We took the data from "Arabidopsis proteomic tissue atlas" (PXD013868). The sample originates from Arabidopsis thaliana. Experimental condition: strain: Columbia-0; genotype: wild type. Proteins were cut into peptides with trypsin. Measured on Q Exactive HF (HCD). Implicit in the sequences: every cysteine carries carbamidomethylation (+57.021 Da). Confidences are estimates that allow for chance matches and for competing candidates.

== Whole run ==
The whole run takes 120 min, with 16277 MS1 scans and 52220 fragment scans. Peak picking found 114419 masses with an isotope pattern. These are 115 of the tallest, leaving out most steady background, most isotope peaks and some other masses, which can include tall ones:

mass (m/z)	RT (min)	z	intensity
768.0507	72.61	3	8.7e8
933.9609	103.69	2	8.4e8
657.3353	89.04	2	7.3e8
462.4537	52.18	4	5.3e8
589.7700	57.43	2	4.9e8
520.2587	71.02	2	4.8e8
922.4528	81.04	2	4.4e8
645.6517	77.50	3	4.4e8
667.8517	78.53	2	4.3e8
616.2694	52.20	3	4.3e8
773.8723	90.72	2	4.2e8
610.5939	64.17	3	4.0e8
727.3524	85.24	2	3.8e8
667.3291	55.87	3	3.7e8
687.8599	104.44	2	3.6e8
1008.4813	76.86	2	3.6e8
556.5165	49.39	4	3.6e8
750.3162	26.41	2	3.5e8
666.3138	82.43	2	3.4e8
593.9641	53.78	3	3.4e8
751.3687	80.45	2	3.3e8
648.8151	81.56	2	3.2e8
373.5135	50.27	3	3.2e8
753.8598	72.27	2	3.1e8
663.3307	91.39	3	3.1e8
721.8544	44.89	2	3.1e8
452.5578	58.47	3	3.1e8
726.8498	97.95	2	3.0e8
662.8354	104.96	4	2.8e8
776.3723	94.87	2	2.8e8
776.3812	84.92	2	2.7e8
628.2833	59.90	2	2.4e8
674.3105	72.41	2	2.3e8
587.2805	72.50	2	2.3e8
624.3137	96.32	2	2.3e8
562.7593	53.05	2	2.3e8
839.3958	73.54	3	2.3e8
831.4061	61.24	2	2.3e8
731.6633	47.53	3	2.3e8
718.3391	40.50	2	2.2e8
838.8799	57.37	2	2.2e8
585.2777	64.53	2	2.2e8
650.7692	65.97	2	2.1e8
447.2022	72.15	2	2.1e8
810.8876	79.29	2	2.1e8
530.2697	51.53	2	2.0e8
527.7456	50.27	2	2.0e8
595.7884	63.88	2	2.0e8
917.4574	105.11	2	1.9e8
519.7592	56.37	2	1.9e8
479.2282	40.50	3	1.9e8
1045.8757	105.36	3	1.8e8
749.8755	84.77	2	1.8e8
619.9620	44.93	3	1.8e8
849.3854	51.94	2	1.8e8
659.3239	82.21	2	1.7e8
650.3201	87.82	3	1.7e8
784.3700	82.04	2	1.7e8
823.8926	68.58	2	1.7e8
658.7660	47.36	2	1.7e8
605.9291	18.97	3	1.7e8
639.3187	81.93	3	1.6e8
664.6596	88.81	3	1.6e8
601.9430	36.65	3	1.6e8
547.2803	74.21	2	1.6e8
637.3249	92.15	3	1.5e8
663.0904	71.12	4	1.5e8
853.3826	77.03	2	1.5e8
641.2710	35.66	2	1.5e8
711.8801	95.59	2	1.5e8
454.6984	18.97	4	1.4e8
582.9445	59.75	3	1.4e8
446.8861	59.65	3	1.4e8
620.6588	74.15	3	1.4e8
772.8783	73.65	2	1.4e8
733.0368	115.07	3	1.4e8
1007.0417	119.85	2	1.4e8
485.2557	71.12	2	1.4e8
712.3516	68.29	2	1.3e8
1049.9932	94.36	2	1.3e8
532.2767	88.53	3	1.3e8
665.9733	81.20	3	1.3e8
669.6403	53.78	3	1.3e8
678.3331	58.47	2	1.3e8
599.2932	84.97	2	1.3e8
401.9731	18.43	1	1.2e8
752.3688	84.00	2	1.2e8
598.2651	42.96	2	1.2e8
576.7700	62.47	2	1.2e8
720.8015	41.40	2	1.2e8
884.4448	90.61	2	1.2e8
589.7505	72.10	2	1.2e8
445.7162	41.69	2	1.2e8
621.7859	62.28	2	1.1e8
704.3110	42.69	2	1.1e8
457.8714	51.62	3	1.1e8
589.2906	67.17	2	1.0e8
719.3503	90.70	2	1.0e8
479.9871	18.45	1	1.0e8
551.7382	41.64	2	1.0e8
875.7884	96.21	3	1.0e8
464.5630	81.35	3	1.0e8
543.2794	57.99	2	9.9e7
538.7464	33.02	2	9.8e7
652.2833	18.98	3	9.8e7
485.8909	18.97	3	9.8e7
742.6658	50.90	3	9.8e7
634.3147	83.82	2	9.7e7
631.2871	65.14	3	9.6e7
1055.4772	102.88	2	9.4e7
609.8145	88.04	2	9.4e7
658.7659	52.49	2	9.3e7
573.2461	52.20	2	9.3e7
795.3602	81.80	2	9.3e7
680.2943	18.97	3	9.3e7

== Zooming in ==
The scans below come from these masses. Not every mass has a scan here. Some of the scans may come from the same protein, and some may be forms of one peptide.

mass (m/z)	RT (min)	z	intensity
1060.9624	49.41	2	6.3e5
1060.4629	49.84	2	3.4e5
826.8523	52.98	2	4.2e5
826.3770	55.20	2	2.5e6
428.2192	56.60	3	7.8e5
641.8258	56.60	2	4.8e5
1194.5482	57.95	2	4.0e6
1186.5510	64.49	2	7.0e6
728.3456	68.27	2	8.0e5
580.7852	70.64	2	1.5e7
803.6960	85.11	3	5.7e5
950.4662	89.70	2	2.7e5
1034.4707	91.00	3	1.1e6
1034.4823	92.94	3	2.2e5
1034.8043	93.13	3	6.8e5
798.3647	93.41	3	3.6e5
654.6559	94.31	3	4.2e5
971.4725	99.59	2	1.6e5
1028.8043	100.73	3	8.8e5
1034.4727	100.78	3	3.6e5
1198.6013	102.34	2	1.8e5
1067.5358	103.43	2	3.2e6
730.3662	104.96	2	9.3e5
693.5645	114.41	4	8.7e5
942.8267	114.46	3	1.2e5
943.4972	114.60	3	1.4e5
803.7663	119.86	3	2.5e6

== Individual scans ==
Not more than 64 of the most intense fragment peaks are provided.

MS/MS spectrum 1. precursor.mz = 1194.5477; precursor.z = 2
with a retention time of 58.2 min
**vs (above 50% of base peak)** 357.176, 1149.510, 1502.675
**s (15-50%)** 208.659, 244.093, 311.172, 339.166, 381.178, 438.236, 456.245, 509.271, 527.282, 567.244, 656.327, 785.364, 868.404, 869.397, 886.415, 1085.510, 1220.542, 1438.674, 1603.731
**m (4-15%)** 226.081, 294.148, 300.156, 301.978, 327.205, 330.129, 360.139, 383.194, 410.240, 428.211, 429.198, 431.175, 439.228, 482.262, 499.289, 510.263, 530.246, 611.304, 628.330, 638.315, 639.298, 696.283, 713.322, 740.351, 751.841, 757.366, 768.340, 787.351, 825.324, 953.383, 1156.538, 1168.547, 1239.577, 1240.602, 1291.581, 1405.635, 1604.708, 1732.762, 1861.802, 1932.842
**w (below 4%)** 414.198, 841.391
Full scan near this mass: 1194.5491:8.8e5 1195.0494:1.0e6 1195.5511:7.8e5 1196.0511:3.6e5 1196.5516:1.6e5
Labelled peaks: 226.081 b2-H2O, 244.093 b2, 294.148 y2, 300.156 int. VAE, 327.205 int. NIV, 330.129 int. AEE, 339.166 b3-H2O, 357.176 b3, 360.139 int. EET, 381.178 y3, 429.198 int. VAEE, 431.175 int. AEET, 438.236 b4-H2O, 456.245 b4, 499.289 a5, 509.271 b5-H2O, 527.282 b5, 567.244 y5, 628.330 a6, 638.315 b6-H2O, 639.298 b6-NH3, 656.327 b6, 696.283 y6, 751.841 y14++, 768.340 b7-NH3, 785.364 b7, 825.324 y7, 868.404 b8-H2O, 869.397 b8-NH3, 886.415 b8, 953.383 y8, 1085.510 y10-CH4SO, 1149.510 y10, 1168.547 b11, 1220.542 y11, 1239.577 b12, 1291.581 y12, 1405.635 y13, 1438.674 y14-CH4SO, 1502.675 y14, 1603.731 y15, 1732.762 y16, 1861.802 y17, 1932.842 y18
First choice: ENIVAEETPNAAPVQEEGESM[Oxidation]K
Chance of being right: 0.99
From: Methyl-CpG-binding domain-containing protein 11 (MBD11, Q9LW00)

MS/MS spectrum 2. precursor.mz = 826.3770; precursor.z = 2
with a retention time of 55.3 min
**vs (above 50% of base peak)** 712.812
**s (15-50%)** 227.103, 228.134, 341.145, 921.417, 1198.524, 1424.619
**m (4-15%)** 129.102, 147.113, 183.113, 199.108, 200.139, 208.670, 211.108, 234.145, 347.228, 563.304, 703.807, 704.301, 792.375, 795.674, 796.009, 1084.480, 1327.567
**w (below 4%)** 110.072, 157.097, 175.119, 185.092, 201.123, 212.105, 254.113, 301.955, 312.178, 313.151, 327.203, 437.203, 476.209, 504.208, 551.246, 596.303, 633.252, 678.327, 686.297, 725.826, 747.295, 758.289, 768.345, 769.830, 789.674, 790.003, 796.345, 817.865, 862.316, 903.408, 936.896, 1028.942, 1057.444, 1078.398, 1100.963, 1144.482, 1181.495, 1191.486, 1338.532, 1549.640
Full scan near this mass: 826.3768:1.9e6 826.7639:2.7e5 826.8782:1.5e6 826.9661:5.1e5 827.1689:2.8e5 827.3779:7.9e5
Labelled peaks: 129.102 y1-H2O, 147.113 y1, 183.113 int. LS-H2O, 199.108 int. PE-CO, 200.139 a2, 201.123 int. LS, 211.108 b2-NH3, 212.105 int. NP, 227.103 int. PE, 228.134 b2, 234.145 y2, 341.145 int. NPE, 347.228 y3, 437.203 b4-NH3, 504.208 int. PENY, 551.246 b5-NH3, 563.304 y5, 633.252 int. PENYE, 678.327 y6, 703.807 y12-H2O++, 704.301 y12-NH3++, 712.812 y12++, 747.295 int. PENYEN, 769.830 y13++, 792.375 y7, 817.865 parent-NH3++, 903.408 y8-H2O, 921.417 y8, 1084.480 y9, 1181.495 y10-NH3, 1198.524 y10, 1327.567 y11, 1424.619 y12
First choice: LNPENYENDSELSK
Chance of being right: 0.99
From: Acireductone dioxygenase 4 (ARD4, Q8H185)

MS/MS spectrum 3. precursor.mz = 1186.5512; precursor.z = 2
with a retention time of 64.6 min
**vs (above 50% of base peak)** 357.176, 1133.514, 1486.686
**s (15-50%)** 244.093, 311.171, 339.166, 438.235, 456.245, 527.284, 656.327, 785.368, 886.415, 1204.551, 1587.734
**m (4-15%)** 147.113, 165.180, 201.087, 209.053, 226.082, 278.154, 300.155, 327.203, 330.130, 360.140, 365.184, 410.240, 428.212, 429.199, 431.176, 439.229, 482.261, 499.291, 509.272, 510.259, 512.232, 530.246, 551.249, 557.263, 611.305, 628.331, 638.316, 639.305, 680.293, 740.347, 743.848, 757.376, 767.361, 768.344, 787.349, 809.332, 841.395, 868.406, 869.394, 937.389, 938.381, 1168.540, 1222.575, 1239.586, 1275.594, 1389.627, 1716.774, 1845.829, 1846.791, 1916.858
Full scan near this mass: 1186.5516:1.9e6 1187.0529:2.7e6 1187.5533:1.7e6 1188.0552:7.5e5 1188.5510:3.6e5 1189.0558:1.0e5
Compared with scan 1, the neutral mass is about 15.99 Da lighter. The peaks in common include scan 1's b3, b4, b5, b6, b7, b8, b11 and b12. Shifted by that mass: that scan's y2 to 278.154, y3 to 365.184, y5 to 551.249, y6 to 680.293, y7 to 809.332.
Labelled peaks: 147.113 y1, 201.087 int. AE, 226.082 b2-H2O, 244.093 b2, 278.154 y2, 300.155 int. VAE, 327.203 int. NIV, 330.130 int. AEE, 339.166 b3-H2O, 357.176 b3, 360.140 int. EET, 365.184 y3, 429.199 int. VAEE, 431.176 int. AEET, 438.235 b4-H2O, 456.245 b4, 499.291 a5, 509.272 b5-H2O, 510.259 b5-NH3, 527.284 b5, 551.249 y5, 628.331 a6, 638.316 b6-H2O, 639.305 b6-NH3, 656.327 b6, 680.293 y6, 743.848 y14++, 757.376 a7, 767.361 b7-H2O, 768.344 b7-NH3, 785.368 b7, 809.332 y7, 868.406 b8-H2O, 869.394 b8-NH3, 886.415 b8, 937.389 y8, 1133.514 y10, 1168.540 b11, 1204.551 y11, 1239.586 b12, 1275.594 y12, 1389.627 y13, 1486.686 y14, 1587.734 y15, 1716.774 y16, 1845.829 y17, 1916.858 y18
First choice: ENIVAEETPNAAPVQEEGESMK
Chance of being right: 0.99
From: Methyl-CpG-binding domain-containing protein 11 (MBD11, Q9LW00)

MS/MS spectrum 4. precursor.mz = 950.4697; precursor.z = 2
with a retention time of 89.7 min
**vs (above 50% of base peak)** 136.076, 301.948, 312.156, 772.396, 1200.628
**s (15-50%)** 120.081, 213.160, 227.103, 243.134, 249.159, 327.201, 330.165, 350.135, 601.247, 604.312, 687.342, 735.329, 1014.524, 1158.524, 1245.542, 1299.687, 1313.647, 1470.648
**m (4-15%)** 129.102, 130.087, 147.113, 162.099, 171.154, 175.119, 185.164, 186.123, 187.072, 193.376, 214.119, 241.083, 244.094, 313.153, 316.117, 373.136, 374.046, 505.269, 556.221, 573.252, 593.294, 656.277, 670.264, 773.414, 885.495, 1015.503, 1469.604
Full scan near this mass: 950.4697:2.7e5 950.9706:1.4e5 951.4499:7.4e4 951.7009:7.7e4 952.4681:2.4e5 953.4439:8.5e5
Labelled peaks: 129.102 y1-H2O, 130.087 y1-NH3, 147.113 y1, 244.094 b3, 316.117 int. GEE, 373.136 b4, 573.252 a6, 601.247 b6, 604.312 y5, 772.396 y7, 885.495 y8, 1014.524 y9, 1200.628 y11, 1299.687 y12
First choice: GGEEEVVSVELPAPSSWK
Chance of being right: 0.99
From: Methyl-CpG-binding domain-containing protein 11 (MBD11, Q9LW00)

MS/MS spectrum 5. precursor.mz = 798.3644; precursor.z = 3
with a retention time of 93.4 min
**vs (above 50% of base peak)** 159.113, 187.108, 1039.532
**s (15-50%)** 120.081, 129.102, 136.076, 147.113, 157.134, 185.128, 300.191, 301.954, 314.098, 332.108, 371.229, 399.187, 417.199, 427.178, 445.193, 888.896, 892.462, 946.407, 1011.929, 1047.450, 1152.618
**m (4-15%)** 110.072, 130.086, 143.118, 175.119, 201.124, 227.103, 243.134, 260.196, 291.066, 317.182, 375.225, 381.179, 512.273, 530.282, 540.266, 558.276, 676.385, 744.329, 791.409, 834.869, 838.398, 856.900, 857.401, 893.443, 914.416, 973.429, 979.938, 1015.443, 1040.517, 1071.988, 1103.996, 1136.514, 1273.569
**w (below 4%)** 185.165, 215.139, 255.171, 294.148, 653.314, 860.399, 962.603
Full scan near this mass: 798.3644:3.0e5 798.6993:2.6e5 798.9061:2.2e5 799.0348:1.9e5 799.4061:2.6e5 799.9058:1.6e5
Labelled peaks: 110.072 imm H, 120.081 imm F, 129.102 y1-H2O, 130.086 y1-NH3, 136.076 imm Y, 147.113 y1, 157.134 int. IA-CO, 159.113 a2, 185.128 int. IA, 187.108 b2, 294.148 y2, 300.191 b3, 317.182 y3-CH4SO, 371.229 b4, 381.179 y3, 744.329 y6, 856.900 y15-CH4SO++, 857.401 y15-CH4SO++ isotope, 860.399 y14++, 888.896 y15++, 914.416 y16-CH4SO++, 946.407 y16++, 973.429 y8, 979.938 y17-CH4SO++, 1011.929 y17++, 1047.450 y18++, 1071.988 y19-CH4SO++, 1103.996 y19++, 1273.569 y10
First choice: SVIAMDGGLFEHYTQFSESM[Oxidation]K
Chance of being right: 0.99
From: Hexokinase-2 (HXK2, P93834)
Probably mixed in: ESDLIFTDSTIDLK (2+, m/z 798.90): 260.196 y2, 332.108 b3, 375.225 y3, 445.193 b4, 558.276 b5, 676.385 y6, 791.409 y7, 892.462 y8, 1039.532 y9, 1152.618 y10

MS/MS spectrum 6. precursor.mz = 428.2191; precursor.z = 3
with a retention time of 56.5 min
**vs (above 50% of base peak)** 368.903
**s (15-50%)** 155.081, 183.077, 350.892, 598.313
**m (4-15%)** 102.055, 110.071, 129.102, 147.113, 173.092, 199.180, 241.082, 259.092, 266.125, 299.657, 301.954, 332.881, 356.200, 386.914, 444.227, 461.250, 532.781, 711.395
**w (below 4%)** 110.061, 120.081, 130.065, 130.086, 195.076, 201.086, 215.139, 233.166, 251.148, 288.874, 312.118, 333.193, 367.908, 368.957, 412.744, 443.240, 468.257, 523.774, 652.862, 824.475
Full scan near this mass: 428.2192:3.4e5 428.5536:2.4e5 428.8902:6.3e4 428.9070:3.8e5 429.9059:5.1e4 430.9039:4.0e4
Labelled peaks: 102.055 a1, 110.071 imm H, 129.102 y1-H2O, 130.086 y1-NH3, 147.113 y1, 173.092 a2, 183.077 b2-H2O, 201.086 b2, 299.657 y4++, 312.118 b3-H2O, 333.193 y2, 356.200 y5++, 412.744 y6++, 443.240 y3-H2O, 444.227 y3-NH3, 461.250 y3, 468.257 y7-H2O++, 532.781 y8-H2O++, 598.313 y4, 711.395 y5, 824.475 y6
First choice: EAEEIIHQWK
Chance of being right: 0.99
From: Pentatricopeptide repeat-containing protein At5g09450, mitochondrial (At5g09450, Q94B59)

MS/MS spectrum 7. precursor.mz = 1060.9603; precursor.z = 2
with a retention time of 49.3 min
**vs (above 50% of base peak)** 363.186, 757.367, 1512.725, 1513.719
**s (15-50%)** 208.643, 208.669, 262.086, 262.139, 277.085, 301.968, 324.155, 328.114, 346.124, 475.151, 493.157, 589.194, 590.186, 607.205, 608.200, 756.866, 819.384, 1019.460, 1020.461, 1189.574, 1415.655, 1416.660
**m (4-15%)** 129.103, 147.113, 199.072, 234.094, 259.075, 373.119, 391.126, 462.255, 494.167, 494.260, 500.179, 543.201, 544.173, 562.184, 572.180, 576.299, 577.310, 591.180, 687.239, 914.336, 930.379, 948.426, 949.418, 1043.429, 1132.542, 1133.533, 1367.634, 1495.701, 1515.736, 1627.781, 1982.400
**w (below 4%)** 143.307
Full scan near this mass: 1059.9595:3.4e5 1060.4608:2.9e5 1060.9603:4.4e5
Labelled peaks: 129.103 y1-H2O, 147.113 y1, 199.072 b2-H2O, 259.075 int. EM[Oxidation]-H2O, 262.086 int. M[Oxidation]N, 262.139 y2, 277.085 int. EM[Oxidation], 324.155 int. PPE, 328.114 b3-H2O, 346.124 b3, 363.186 y3, 373.119 int. EM[Oxidation]N-H2O, 391.126 int. EM[Oxidation]N, 462.255 y4, 475.151 b4-H2O, 493.157 b4, 494.260 int. PPEGI, 543.201 b5-CH4SO, 576.299 y5, 589.194 b5-H2O, 590.186 b5-NH3, 607.205 b5, 687.239 b6-NH3, 756.866 y14++, 757.367 y14++ isotope, 819.384 y7, 948.426 y8, 1019.460 y9, 1020.461 y9 isotope, 1132.542 y10, 1189.574 y11, 1415.655 y13, 1416.660 y13 isotope, 1495.701 y14-NH3, 1512.725 y14, 1513.719 y14 isotope
First choice: DTEM[Oxidation]NPPEGIAENENVTDK with an M+2 precursor
Chance of being right: 0.99
From: Methyl-CpG-binding domain-containing protein 11 (MBD11, Q9LW00)

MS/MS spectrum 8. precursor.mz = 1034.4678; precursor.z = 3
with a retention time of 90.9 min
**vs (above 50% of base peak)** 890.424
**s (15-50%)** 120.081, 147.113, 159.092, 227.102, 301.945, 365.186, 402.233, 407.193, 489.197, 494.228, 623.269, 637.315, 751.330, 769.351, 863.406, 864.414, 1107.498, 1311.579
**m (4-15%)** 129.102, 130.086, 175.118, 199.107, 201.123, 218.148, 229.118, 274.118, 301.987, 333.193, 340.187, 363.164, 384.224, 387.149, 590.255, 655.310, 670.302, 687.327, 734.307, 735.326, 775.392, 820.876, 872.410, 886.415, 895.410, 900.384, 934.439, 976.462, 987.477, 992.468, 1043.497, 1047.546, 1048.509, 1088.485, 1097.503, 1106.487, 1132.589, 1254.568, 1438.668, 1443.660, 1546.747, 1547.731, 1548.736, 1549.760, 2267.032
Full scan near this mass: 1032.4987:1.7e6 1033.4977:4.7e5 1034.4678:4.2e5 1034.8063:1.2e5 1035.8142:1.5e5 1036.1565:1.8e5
Labelled peaks: 120.081 imm F, 129.102 y1-H2O, 130.086 y1-NH3, 147.113 y1, 199.107 int. TP, 201.123 y2-NH3, 218.148 y2, 227.102 int. PE, 363.164 int. FTN, 365.186 y3, 384.224 b4-H2O, 387.149 int. QEE, 402.233 b4, 407.193 int. DPPP, 489.197 int. PEFD, 494.228 y4, 623.269 y5, 655.310 int. PPPDFT, 687.327 y6-CH4SO, 734.307 y6-NH3, 751.330 y6, 775.392 b7, 820.876 b15-H2O++, 864.414 y7, 872.410 b8-H2O, 890.424 b8, 895.410 b16++, 987.477 b9, 992.468 y8, 1043.497 y9-CH4SO, 1107.498 y9, 1254.568 y10, 1311.579 y11, 1443.660 b13
First choice: KATTPEFDPPPDFTNMGFDQIQEEM[Oxidation]AK with an M+1 precursor
Chance of being right: 0.85
Competing matches: KATTPEFDPPPDFTN[Deamidated]MGFDQIQEEM[Oxidation]AK (0.10)
From: At2g46000 (At2g46000, O82812)

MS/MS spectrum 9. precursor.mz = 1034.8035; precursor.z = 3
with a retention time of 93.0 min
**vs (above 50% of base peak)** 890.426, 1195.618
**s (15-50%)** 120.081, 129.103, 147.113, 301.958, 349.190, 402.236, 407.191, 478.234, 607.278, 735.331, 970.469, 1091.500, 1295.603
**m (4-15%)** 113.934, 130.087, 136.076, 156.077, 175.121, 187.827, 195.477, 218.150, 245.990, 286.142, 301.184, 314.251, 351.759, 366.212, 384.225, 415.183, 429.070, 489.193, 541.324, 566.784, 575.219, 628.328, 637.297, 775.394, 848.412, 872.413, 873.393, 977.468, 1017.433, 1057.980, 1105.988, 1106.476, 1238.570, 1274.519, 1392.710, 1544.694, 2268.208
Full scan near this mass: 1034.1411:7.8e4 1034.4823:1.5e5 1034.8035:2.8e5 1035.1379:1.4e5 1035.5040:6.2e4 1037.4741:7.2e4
Labelled peaks: 120.081 imm F, 129.103 y1-H2O, 130.087 y1-NH3, 147.113 y1, 218.150 y2, 301.184 b3, 349.190 y3, 384.225 b4-H2O, 402.236 b4, 407.191 int. DPPP, 478.234 y4, 607.278 y5, 628.328 b6, 735.331 y6, 775.394 b7, 848.412 y7, 872.413 b8-H2O, 873.393 b8-NH3, 890.426 b8, 1091.500 y9, 1105.988 y19++, 1238.570 y10, 1295.603 y11
First choice: KATTPEFDPPPDFTNM[Oxidation]GFDQIQEEMAK with an M+2 precursor
Chance of being right: 0.95
From: At2g46000 (At2g46000, O82812)

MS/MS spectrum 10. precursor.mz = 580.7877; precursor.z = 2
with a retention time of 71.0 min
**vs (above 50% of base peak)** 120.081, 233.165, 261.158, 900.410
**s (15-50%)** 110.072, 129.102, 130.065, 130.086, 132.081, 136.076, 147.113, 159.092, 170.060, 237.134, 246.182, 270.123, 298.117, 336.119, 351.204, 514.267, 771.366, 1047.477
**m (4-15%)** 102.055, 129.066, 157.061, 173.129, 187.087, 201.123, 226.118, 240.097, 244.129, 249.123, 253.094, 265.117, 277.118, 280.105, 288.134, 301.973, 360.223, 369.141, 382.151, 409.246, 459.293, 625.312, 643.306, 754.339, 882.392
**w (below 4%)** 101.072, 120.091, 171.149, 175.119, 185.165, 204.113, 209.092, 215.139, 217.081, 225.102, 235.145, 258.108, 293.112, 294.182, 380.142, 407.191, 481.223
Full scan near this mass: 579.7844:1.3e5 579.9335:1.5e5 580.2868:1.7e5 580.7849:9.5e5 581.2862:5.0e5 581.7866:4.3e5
Labelled peaks: 101.072 imm Q, 102.055 imm E, 120.081 imm F, 129.102 y1-H2O, 130.086 y1-NH3, 136.076 imm Y, 147.113 y1, 233.165 a2, 240.097 int. EQ-H2O, 249.123 y4-NH3++, 258.108 int. EQ, 261.158 b2, 265.117 int. EY-CO, 277.118 int. FE, 293.112 int. EY, 294.182 y2, 351.204 y3, 514.267 y4, 643.306 y5, 754.339 y6-NH3, 771.366 y6, 882.392 y7-H2O, 900.410 y7, 1047.477 y8
First choice: LFEQEYGFK
Chance of being right: 0.99
From: 5-oxoprolinase 1 (OXP1, Q9FIZ7)

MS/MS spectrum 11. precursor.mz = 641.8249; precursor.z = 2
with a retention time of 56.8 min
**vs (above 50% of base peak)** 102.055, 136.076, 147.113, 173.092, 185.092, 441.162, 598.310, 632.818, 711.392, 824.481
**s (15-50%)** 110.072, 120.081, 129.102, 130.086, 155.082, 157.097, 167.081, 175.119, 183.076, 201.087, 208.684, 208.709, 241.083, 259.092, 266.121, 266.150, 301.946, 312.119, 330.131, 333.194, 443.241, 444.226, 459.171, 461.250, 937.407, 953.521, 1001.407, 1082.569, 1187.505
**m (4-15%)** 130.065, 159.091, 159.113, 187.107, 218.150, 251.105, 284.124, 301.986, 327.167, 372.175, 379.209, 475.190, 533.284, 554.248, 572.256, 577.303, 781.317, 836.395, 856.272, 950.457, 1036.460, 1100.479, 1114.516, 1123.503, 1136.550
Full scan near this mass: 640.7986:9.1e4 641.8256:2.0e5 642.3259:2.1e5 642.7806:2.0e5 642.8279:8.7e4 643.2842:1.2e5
Same neutral mass as scan 6, at another charge and at about the same time. The peaks in common include scan 6's b2, y1, y2, y3, y4, y5 and y6.
Labelled peaks: 102.055 a1, 110.072 imm H, 129.102 y1-H2O, 130.086 y1-NH3, 147.113 y1, 159.091 imm W, 173.092 a2, 183.076 b2-H2O, 201.087 b2, 241.083 int. EE-H2O, 259.092 int. EE, 312.119 b3-H2O, 330.131 b3, 333.194 y2, 372.175 int. EEI, 379.209 int. IHQ, 441.162 b4-H2O, 443.241 y3-H2O, 444.226 y3-NH3, 459.171 b4, 461.250 y3, 554.248 b5-H2O, 572.256 b5, 577.303 y9++, 598.310 y4, 632.818 parent-H2O++, 711.392 y5, 824.481 y6, 950.457 b8, 953.521 y7, 1082.569 y8, 1136.550 b9
First choice: EAEEIIHQWK
Chance of being right: 0.99
From: Pentatricopeptide repeat-containing protein At5g09450, mitochondrial (At5g09450, Q94B59)

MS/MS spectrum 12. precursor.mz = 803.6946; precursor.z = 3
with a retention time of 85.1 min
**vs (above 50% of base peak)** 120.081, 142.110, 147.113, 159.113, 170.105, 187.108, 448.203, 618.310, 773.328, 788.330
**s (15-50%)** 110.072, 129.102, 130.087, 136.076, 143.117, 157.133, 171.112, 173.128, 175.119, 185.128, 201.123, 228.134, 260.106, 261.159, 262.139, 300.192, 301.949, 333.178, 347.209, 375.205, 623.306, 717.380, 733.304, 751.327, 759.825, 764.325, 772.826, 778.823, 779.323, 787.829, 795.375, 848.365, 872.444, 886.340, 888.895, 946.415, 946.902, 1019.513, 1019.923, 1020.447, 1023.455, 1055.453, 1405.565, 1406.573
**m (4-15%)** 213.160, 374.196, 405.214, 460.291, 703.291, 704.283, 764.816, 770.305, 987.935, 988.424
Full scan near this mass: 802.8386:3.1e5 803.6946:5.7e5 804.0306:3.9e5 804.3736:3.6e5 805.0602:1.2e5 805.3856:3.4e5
Against scan 5, this peptide measures about 15.99 Da heavier. Recurring here: scan 5's b2, b3, y1, y15++ and y16++. Shifted by that mass, divided by the ion's charge: that scan's y17++ to 1019.923, y18++ to 1055.453.
Labelled peaks: 110.072 imm H, 120.081 imm F, 129.102 y1-H2O, 130.087 y1-NH3, 136.076 imm Y, 147.113 y1, 159.113 a2, 187.108 b2, 228.134 int. GGL, 300.192 b3, 375.205 int. GGLF, 888.895 y15++, 946.415 y16++, 987.935 y17-CH4SO++, 1019.923 y17++, 1023.455 y18-CH4SO++, 1055.453 y18++
First choice: SVIAM[Oxidation]DGGLFEHYTQFSESM[Oxidation]K
Chance of being right: 0.90
From: Hexokinase-2 (HXK2, P93834)

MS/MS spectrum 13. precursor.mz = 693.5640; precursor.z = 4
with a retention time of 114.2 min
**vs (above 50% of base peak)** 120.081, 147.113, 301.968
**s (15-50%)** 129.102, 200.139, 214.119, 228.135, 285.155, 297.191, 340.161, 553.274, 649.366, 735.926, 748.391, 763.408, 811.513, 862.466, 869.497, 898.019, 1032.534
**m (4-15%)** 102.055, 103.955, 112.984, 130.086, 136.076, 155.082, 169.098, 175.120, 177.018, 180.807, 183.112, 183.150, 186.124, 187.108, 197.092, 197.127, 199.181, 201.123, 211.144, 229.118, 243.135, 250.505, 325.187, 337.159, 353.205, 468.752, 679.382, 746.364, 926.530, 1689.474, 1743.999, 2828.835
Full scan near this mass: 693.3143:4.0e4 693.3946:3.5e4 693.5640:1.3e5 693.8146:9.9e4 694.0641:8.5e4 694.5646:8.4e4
Labelled peaks: none made
First choice: no confident match

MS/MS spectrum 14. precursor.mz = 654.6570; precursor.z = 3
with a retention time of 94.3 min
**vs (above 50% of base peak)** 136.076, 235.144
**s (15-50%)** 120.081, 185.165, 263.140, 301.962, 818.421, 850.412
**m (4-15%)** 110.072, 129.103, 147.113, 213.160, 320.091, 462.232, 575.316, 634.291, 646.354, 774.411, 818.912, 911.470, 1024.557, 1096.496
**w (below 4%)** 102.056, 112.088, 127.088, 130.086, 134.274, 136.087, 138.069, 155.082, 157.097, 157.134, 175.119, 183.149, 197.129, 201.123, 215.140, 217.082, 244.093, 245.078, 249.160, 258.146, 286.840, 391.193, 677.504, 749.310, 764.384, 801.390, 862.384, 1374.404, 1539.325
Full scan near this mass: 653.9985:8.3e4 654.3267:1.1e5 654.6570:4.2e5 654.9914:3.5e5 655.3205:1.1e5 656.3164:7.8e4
Labelled peaks: 102.056 imm E, 110.072 imm H, 112.088 imm R-NH3, 129.103 int. VG-CO, 136.076 imm Y, 157.097 int. VG, 175.119 y1, 217.082 int. SE, 235.144 a2, 263.140 b2, 320.091 int. GDM[Oxidation], 391.193 y3, 462.232 y4, 575.316 y5, 646.354 y6, 764.384 y13++, 774.411 y7, 818.421 y15-CH4SO++, 850.412 y15++, 911.470 y8, 1024.557 y9
First choice: YVGDM[Oxidation]LGWLHQALASER
Chance of being right: 0.99
From: Conserved oligomeric Golgi complex subunit 6 (COG6, Q6NMI3)

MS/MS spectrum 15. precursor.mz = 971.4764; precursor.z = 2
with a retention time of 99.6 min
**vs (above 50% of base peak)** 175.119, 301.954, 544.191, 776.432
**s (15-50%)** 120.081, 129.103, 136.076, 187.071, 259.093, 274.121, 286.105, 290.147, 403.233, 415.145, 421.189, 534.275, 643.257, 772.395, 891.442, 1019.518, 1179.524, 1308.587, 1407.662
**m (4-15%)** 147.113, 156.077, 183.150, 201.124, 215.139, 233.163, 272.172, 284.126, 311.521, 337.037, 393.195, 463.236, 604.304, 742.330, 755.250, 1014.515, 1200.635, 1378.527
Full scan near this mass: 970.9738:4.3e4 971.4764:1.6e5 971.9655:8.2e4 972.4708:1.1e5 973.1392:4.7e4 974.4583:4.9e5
Compared with scan 4, this peptide measures about 42.01 Da heavier. Recurring here: scan 4's y1, y5, y7, y9 and y11. Moved by the same mass: that scan's b3 to 286.105, b4 to 415.145, b6 to 643.257.
Labelled peaks: 129.103 y1-H2O, 147.113 y1, 286.105 b3, 415.145 b4, 544.191 b5, 604.304 y5, 643.257 b6, 742.330 b7, 772.395 y7, 1014.515 y9, 1200.635 y11
First choice: [Acetyl]-GGEEEVVSVELPAPSSWK
Chance of being right: 0.99
From: Methyl-CpG-binding domain-containing protein 11 (MBD11, Q9LW00)

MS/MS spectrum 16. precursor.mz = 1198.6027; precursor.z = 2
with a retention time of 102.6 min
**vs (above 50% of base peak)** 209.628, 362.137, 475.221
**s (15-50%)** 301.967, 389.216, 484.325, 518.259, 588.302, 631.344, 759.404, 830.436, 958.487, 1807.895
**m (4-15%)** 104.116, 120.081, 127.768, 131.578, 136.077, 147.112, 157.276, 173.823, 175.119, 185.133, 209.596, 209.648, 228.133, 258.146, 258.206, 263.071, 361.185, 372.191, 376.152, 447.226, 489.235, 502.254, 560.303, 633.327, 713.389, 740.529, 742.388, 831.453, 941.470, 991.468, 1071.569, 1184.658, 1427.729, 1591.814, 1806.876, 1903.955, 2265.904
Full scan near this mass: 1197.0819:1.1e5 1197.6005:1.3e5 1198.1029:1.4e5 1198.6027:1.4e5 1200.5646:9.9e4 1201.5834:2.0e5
Labelled peaks: 136.077 imm Y, 147.112 y1, 258.146 y2-NH3, 263.071 int. DM[Oxidation], 362.137 b3, 372.191 y3-NH3, 376.152 int. DM[Oxidation]I, 389.216 y3, 447.226 a4, 475.221 b4, 489.235 int. DM[Oxidation]II, 518.259 y4, 588.302 b5, 631.344 y5, 759.404 y6, 830.436 y7, 941.470 y8-NH3, 958.487 y8, 1071.569 y9, 1184.658 y10, 1427.729 y12, 1806.876 y15, 1807.895 y15 isotope
First choice: VDM[Oxidation]IISEYNELLQAQLENQK with an M+2 precursor
Chance of being right: 0.99
From: BRAP2 RING ZnF UBP domain-containing protein 2 (BRIZ2, O80996)

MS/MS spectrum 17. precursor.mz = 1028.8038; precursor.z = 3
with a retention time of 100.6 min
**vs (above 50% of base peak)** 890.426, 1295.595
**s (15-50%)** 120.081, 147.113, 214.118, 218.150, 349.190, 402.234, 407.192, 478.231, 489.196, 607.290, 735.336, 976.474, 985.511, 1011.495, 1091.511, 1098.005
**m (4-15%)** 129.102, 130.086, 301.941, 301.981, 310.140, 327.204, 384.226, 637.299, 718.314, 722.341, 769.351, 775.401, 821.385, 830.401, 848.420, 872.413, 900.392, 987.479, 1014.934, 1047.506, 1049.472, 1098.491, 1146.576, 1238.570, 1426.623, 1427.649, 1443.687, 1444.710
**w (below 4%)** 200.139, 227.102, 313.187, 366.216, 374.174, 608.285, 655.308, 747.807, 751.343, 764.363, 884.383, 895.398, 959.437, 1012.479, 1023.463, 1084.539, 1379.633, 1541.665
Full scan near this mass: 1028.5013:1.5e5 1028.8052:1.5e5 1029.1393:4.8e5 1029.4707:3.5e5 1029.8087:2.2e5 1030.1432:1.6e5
Labelled peaks: 120.081 imm F, 129.102 y1-H2O, 130.086 y1-NH3, 147.113 y1, 200.139 b2, 218.150 y2, 227.102 int. PE, 310.140 int. DPP, 349.190 y3, 374.174 int. PEF, 384.226 b4-H2O, 402.234 b4, 407.192 int. DPPP, 478.231 y4, 489.196 int. PEFD, 655.308 int. PPPDFT, 718.314 y6-NH3, 722.341 b13++, 735.336 y6, 764.363 b14-NH3++, 775.401 b7, 821.385 b15-NH3++, 830.401 y7-H2O, 848.420 y7, 872.413 b8-H2O, 890.426 b8, 895.398 b16++, 959.437 y8-NH3, 976.474 y8, 987.479 b9, 1049.472 y18++, 1084.539 b10, 1091.511 y9, 1098.005 y19++, 1238.570 y10, 1295.595 y11, 1426.623 y12, 1443.687 b13
First choice: KATTPEFDPPPDFTNMGFDQIQEEMAK
Chance of being right: 0.99
From: At2g46000 (At2g46000, O82812)

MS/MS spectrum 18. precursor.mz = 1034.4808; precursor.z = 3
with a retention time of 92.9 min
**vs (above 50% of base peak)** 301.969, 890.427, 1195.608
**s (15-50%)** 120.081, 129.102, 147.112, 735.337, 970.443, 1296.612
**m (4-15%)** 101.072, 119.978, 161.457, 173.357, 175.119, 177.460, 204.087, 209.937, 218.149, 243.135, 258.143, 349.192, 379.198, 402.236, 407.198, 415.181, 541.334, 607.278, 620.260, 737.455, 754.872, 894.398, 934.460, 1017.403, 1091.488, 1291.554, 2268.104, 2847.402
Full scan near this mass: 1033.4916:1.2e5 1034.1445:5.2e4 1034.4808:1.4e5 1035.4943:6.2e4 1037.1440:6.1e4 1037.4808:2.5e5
Labelled peaks: 101.072 imm Q, 120.081 imm F, 129.102 y1-H2O, 147.112 y1, 218.149 y2, 349.192 y3, 379.198 b7-H2O++, 402.236 b4, 607.278 y5, 735.337 y6, 890.427 b8, 894.398 b16-H2O++, 970.443 b9-NH3, 1091.488 y9, 1296.612 b12
First choice: KATTPEFDPPPDFTNM[Oxidation]GFDQIQEEMAK with an M+1 precursor
Chance of being right: 0.80
Competing matches: KATTPEFDPPPDFTN[Deamidated]M[Oxidation]GFDQIQEEMAK (0.05)
From: At2g46000 (At2g46000, O82812)

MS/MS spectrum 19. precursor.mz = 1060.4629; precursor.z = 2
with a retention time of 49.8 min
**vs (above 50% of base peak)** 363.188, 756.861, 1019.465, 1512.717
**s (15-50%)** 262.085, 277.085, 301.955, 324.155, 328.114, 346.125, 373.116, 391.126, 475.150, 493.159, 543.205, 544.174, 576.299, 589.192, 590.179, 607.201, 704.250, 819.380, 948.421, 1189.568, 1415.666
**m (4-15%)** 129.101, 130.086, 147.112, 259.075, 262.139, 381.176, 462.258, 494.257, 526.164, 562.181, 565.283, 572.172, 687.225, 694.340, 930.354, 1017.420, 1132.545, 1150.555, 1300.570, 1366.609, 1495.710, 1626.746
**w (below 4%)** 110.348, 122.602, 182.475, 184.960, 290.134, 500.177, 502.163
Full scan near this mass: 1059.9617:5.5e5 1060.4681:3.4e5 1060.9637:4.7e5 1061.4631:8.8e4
Labelled peaks: 129.101 y1-H2O, 130.086 y1-NH3, 147.112 y1, 259.075 int. EM[Oxidation]-H2O, 262.085 int. M[Oxidation]N, 262.139 y2, 277.085 int. EM[Oxidation], 324.155 int. PPE, 328.114 b3-H2O, 346.125 b3, 363.188 y3, 373.116 int. EM[Oxidation]N-H2O, 381.176 int. PPEG, 391.126 int. EM[Oxidation]N, 462.258 y4, 475.150 b4-H2O, 493.159 b4, 494.257 int. PPEGI, 543.205 b5-CH4SO, 576.299 y5, 589.192 b5-H2O, 590.179 b5-NH3, 607.201 b5, 687.225 b6-NH3, 704.250 b6, 756.861 y14++, 819.380 y7, 930.354 b8, 948.421 y8, 1019.465 y9, 1132.545 y10, 1189.568 y11, 1415.666 y13, 1495.710 y14-NH3, 1512.717 y14, 1626.746 y15
First choice: DTEM[Oxidation]NPPEGIAENENVTDK with an M+1 precursor
Chance of being right: 0.99
From: Methyl-CpG-binding domain-containing protein 11 (MBD11, Q9LW00)

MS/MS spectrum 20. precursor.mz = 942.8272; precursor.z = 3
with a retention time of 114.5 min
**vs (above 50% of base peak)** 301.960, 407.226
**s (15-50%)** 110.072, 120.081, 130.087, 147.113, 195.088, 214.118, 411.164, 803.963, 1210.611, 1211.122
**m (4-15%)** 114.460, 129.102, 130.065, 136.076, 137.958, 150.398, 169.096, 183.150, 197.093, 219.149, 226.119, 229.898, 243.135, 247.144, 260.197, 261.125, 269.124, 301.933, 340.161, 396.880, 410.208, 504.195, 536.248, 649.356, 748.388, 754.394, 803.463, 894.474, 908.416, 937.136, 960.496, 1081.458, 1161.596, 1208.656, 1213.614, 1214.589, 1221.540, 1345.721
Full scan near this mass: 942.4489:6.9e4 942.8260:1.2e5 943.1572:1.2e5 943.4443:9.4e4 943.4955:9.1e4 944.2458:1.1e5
Labelled peaks: 110.072 imm H, 120.081 imm F, 129.102 y1-H2O, 130.087 y1-NH3, 136.076 imm Y, 147.113 y1, 195.088 b2, 219.149 int. FV-CO, 226.119 int. PQ, 243.135 int. EL, 247.144 int. FV, 261.125 int. PY, 407.226 y3, 411.164 b4, 803.463 y13++, 803.963 y13++ isotope, 937.136 parent-NH3+++, 1208.656 y20++, 1210.611 b21++, 1211.122 b21++ isotope, 1221.540 b11
First choice: HGSEPGLWELDLRPQFPTLFVPYK
Chance of being right: 0.60
From: hypothetical protein (AT9943_LOCUS8805, A0A7G2EEL2), if the peptide is right

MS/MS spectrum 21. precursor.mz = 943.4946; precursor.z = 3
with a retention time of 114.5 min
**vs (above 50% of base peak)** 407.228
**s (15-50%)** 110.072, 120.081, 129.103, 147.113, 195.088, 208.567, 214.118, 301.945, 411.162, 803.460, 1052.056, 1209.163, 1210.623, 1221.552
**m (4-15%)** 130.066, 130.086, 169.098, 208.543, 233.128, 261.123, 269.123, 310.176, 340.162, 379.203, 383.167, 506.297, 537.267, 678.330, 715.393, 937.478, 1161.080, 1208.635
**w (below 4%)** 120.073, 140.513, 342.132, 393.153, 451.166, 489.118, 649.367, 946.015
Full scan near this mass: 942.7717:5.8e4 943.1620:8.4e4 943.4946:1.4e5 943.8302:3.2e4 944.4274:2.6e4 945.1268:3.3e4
Labelled peaks: 110.072 imm H, 120.081 imm F, 129.103 y1-H2O, 130.086 y1-NH3, 147.113 y1, 195.088 b2, 233.128 int. PY-CO, 261.123 int. PY, 310.176 y2, 383.167 a4, 393.153 b4-H2O, 407.228 y3, 411.162 b4, 506.297 y4, 803.460 y13++, 1161.080 b20++, 1210.623 b21++, 1221.552 b11
First choice: HGSEPGLWELDLRPQFPTLFVPYK with an M+2 precursor
Chance of being right: 0.90
From: hypothetical protein (AT9943_LOCUS8805, A0A7G2EEL2)

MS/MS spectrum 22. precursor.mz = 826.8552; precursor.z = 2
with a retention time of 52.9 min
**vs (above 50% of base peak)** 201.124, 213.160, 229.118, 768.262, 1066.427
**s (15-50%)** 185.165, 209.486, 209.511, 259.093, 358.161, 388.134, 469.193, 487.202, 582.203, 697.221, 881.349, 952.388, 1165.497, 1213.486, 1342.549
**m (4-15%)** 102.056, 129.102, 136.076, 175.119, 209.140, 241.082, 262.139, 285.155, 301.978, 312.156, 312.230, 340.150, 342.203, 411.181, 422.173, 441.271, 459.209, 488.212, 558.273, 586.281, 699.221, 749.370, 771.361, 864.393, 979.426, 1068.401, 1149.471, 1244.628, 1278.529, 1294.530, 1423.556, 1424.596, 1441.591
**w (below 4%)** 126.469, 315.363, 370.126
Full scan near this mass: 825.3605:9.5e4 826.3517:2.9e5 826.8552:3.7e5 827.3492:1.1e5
Labelled peaks: 102.056 imm E, 129.102 y1-H2O, 201.124 a2, 229.118 b2, 241.082 int. EE-H2O, 259.093 int. EE, 262.139 y2, 285.155 int. VNA, 340.150 b3-H2O, 358.161 b3, 370.126 int. EEE-H2O, 388.134 int. EEE, 422.173 y3, 459.209 a4, 469.193 b4-H2O, 487.202 b4, 558.273 a5, 582.203 y4, 586.281 b5, 697.221 y5, 768.262 y6, 771.361 b7, 881.349 y7, 952.388 y8, 1066.427 y9, 1165.497 y10, 1213.486 b11-NH3, 1294.530 y11, 1423.556 y12
First choice: VEEEVNALADCCDK with an M+1 precursor
Chance of being right: 0.99
From: Conserved oligomeric Golgi complex subunit 6 (COG6, Q6NMI3)

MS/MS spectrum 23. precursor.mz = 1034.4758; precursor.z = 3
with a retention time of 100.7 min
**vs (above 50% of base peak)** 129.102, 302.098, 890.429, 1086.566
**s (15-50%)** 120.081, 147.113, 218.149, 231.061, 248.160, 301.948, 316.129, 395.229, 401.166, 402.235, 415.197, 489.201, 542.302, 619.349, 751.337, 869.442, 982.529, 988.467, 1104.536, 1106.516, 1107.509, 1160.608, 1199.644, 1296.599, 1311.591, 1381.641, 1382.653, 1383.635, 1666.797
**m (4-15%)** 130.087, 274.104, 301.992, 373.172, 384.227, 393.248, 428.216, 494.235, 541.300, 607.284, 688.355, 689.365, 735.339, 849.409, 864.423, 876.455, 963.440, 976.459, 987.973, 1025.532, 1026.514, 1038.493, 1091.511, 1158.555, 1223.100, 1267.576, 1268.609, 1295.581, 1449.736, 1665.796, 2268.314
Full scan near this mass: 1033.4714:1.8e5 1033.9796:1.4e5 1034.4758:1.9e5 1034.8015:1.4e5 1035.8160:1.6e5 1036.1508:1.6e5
Labelled peaks: 120.081 imm F, 129.102 y1-H2O, 130.087 y1-NH3, 147.113 y1, 218.149 y2, 384.227 b4-H2O, 402.235 b4, 489.201 int. PEFD, 494.235 y4, 751.337 y6, 864.423 y7, 890.429 b8, 988.467 b18-H2O++, 1107.509 y9, 1295.581 b23-NH3++, 1296.599 b12, 1311.591 y11
First choice: KATTPEFDPPPDFTNMGFDQIQEEM[Oxidation]AK with an M+1 precursor
Chance of being right: 0.80
Competing matches: KATTPEFDPPPDFTNM[Oxidation]GFDQIQEEMAK with an M+1 precursor (0.05)
From: At2g46000 (At2g46000, O82812)

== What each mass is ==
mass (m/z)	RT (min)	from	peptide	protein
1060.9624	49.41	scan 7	DTEM[Oxidation]NPPEGIAENENVTDK with an M+2 precursor	MBD11
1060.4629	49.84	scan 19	DTEM[Oxidation]NPPEGIAENENVTDK with an M+1 precursor	MBD11
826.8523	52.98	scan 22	VEEEVNALADCCDK with an M+1 precursor	COG6
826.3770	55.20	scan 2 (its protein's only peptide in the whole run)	LNPENYENDSELSK	ARD4 (rests on one peptide)
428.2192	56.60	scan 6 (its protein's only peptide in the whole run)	EAEEIIHQWK	At5g09450 (rests on one peptide)
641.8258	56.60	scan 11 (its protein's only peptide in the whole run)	EAEEIIHQWK	At5g09450 (rests on one peptide)
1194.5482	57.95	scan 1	ENIVAEETPNAAPVQEEGESM[Oxidation]K	MBD11
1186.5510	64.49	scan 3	ENIVAEETPNAAPVQEEGESMK	MBD11
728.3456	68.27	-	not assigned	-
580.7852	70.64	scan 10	LFEQEYGFK	OXP1
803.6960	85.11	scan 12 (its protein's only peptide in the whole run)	SVIAM[Oxidation]DGGLFEHYTQFSESM[Oxidation]K	HXK2 (rests on one peptide)
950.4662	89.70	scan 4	GGEEEVVSVELPAPSSWK	MBD11
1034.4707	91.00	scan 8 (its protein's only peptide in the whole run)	KATTPEFDPPPDFTNMGFDQIQEEM[Oxidation]AK with an M+1 precursor	At2g46000 (O82812) (rests on one peptide)
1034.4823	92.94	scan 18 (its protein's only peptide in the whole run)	KATTPEFDPPPDFTNM[Oxidation]GFDQIQEEMAK with an M+1 precursor (uncertain)	At2g46000 (O82812) (rests on one peptide)
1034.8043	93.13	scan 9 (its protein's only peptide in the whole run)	KATTPEFDPPPDFTNM[Oxidation]GFDQIQEEMAK with an M+2 precursor	At2g46000 (O82812) (rests on one peptide)
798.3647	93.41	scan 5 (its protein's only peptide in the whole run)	SVIAMDGGLFEHYTQFSESM[Oxidation]K	HXK2 (rests on one peptide)
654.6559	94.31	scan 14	YVGDM[Oxidation]LGWLHQALASER	COG6
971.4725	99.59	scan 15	[Acetyl]-GGEEEVVSVELPAPSSWK	MBD11
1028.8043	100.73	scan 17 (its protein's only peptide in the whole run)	KATTPEFDPPPDFTNMGFDQIQEEMAK	At2g46000 (O82812) (rests on one peptide)
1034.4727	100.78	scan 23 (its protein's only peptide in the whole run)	KATTPEFDPPPDFTNMGFDQIQEEM[Oxidation]AK with an M+1 precursor (site uncertain)	At2g46000 (O82812) (rests on one peptide)
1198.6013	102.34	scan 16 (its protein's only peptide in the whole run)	VDM[Oxidation]IISEYNELLQAQLENQK with an M+2 precursor	BRIZ2 (rests on one peptide)
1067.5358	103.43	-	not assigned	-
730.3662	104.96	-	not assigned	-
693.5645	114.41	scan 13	not assigned	-
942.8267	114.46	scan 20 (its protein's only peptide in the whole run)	HGSEPGLWELDLRPQFPTLFVPYK (uncertain)	hypothetical protein (A0A7G2EEL2), if the peptide is right (rests on one peptide)
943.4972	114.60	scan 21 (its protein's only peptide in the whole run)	HGSEPGLWELDLRPQFPTLFVPYK with an M+2 precursor	hypothetical protein (A0A7G2EEL2) (rests on one peptide)
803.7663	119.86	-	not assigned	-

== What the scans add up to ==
- Scans 1, 3, 4, 7, 15 and 19: 3 peptides of Methyl-CpG-binding domain-containing protein 11 (MBD11, Q9LW00). These scans cover residues 2-19, 128-146 and 160-181 of its 254 residues.
- Scans 14 and 22: 2 peptides of Conserved oligomeric Golgi complex subunit 6 (COG6, Q6NMI3). These scans cover residues 79-92 and 280-296 of its 680 residues.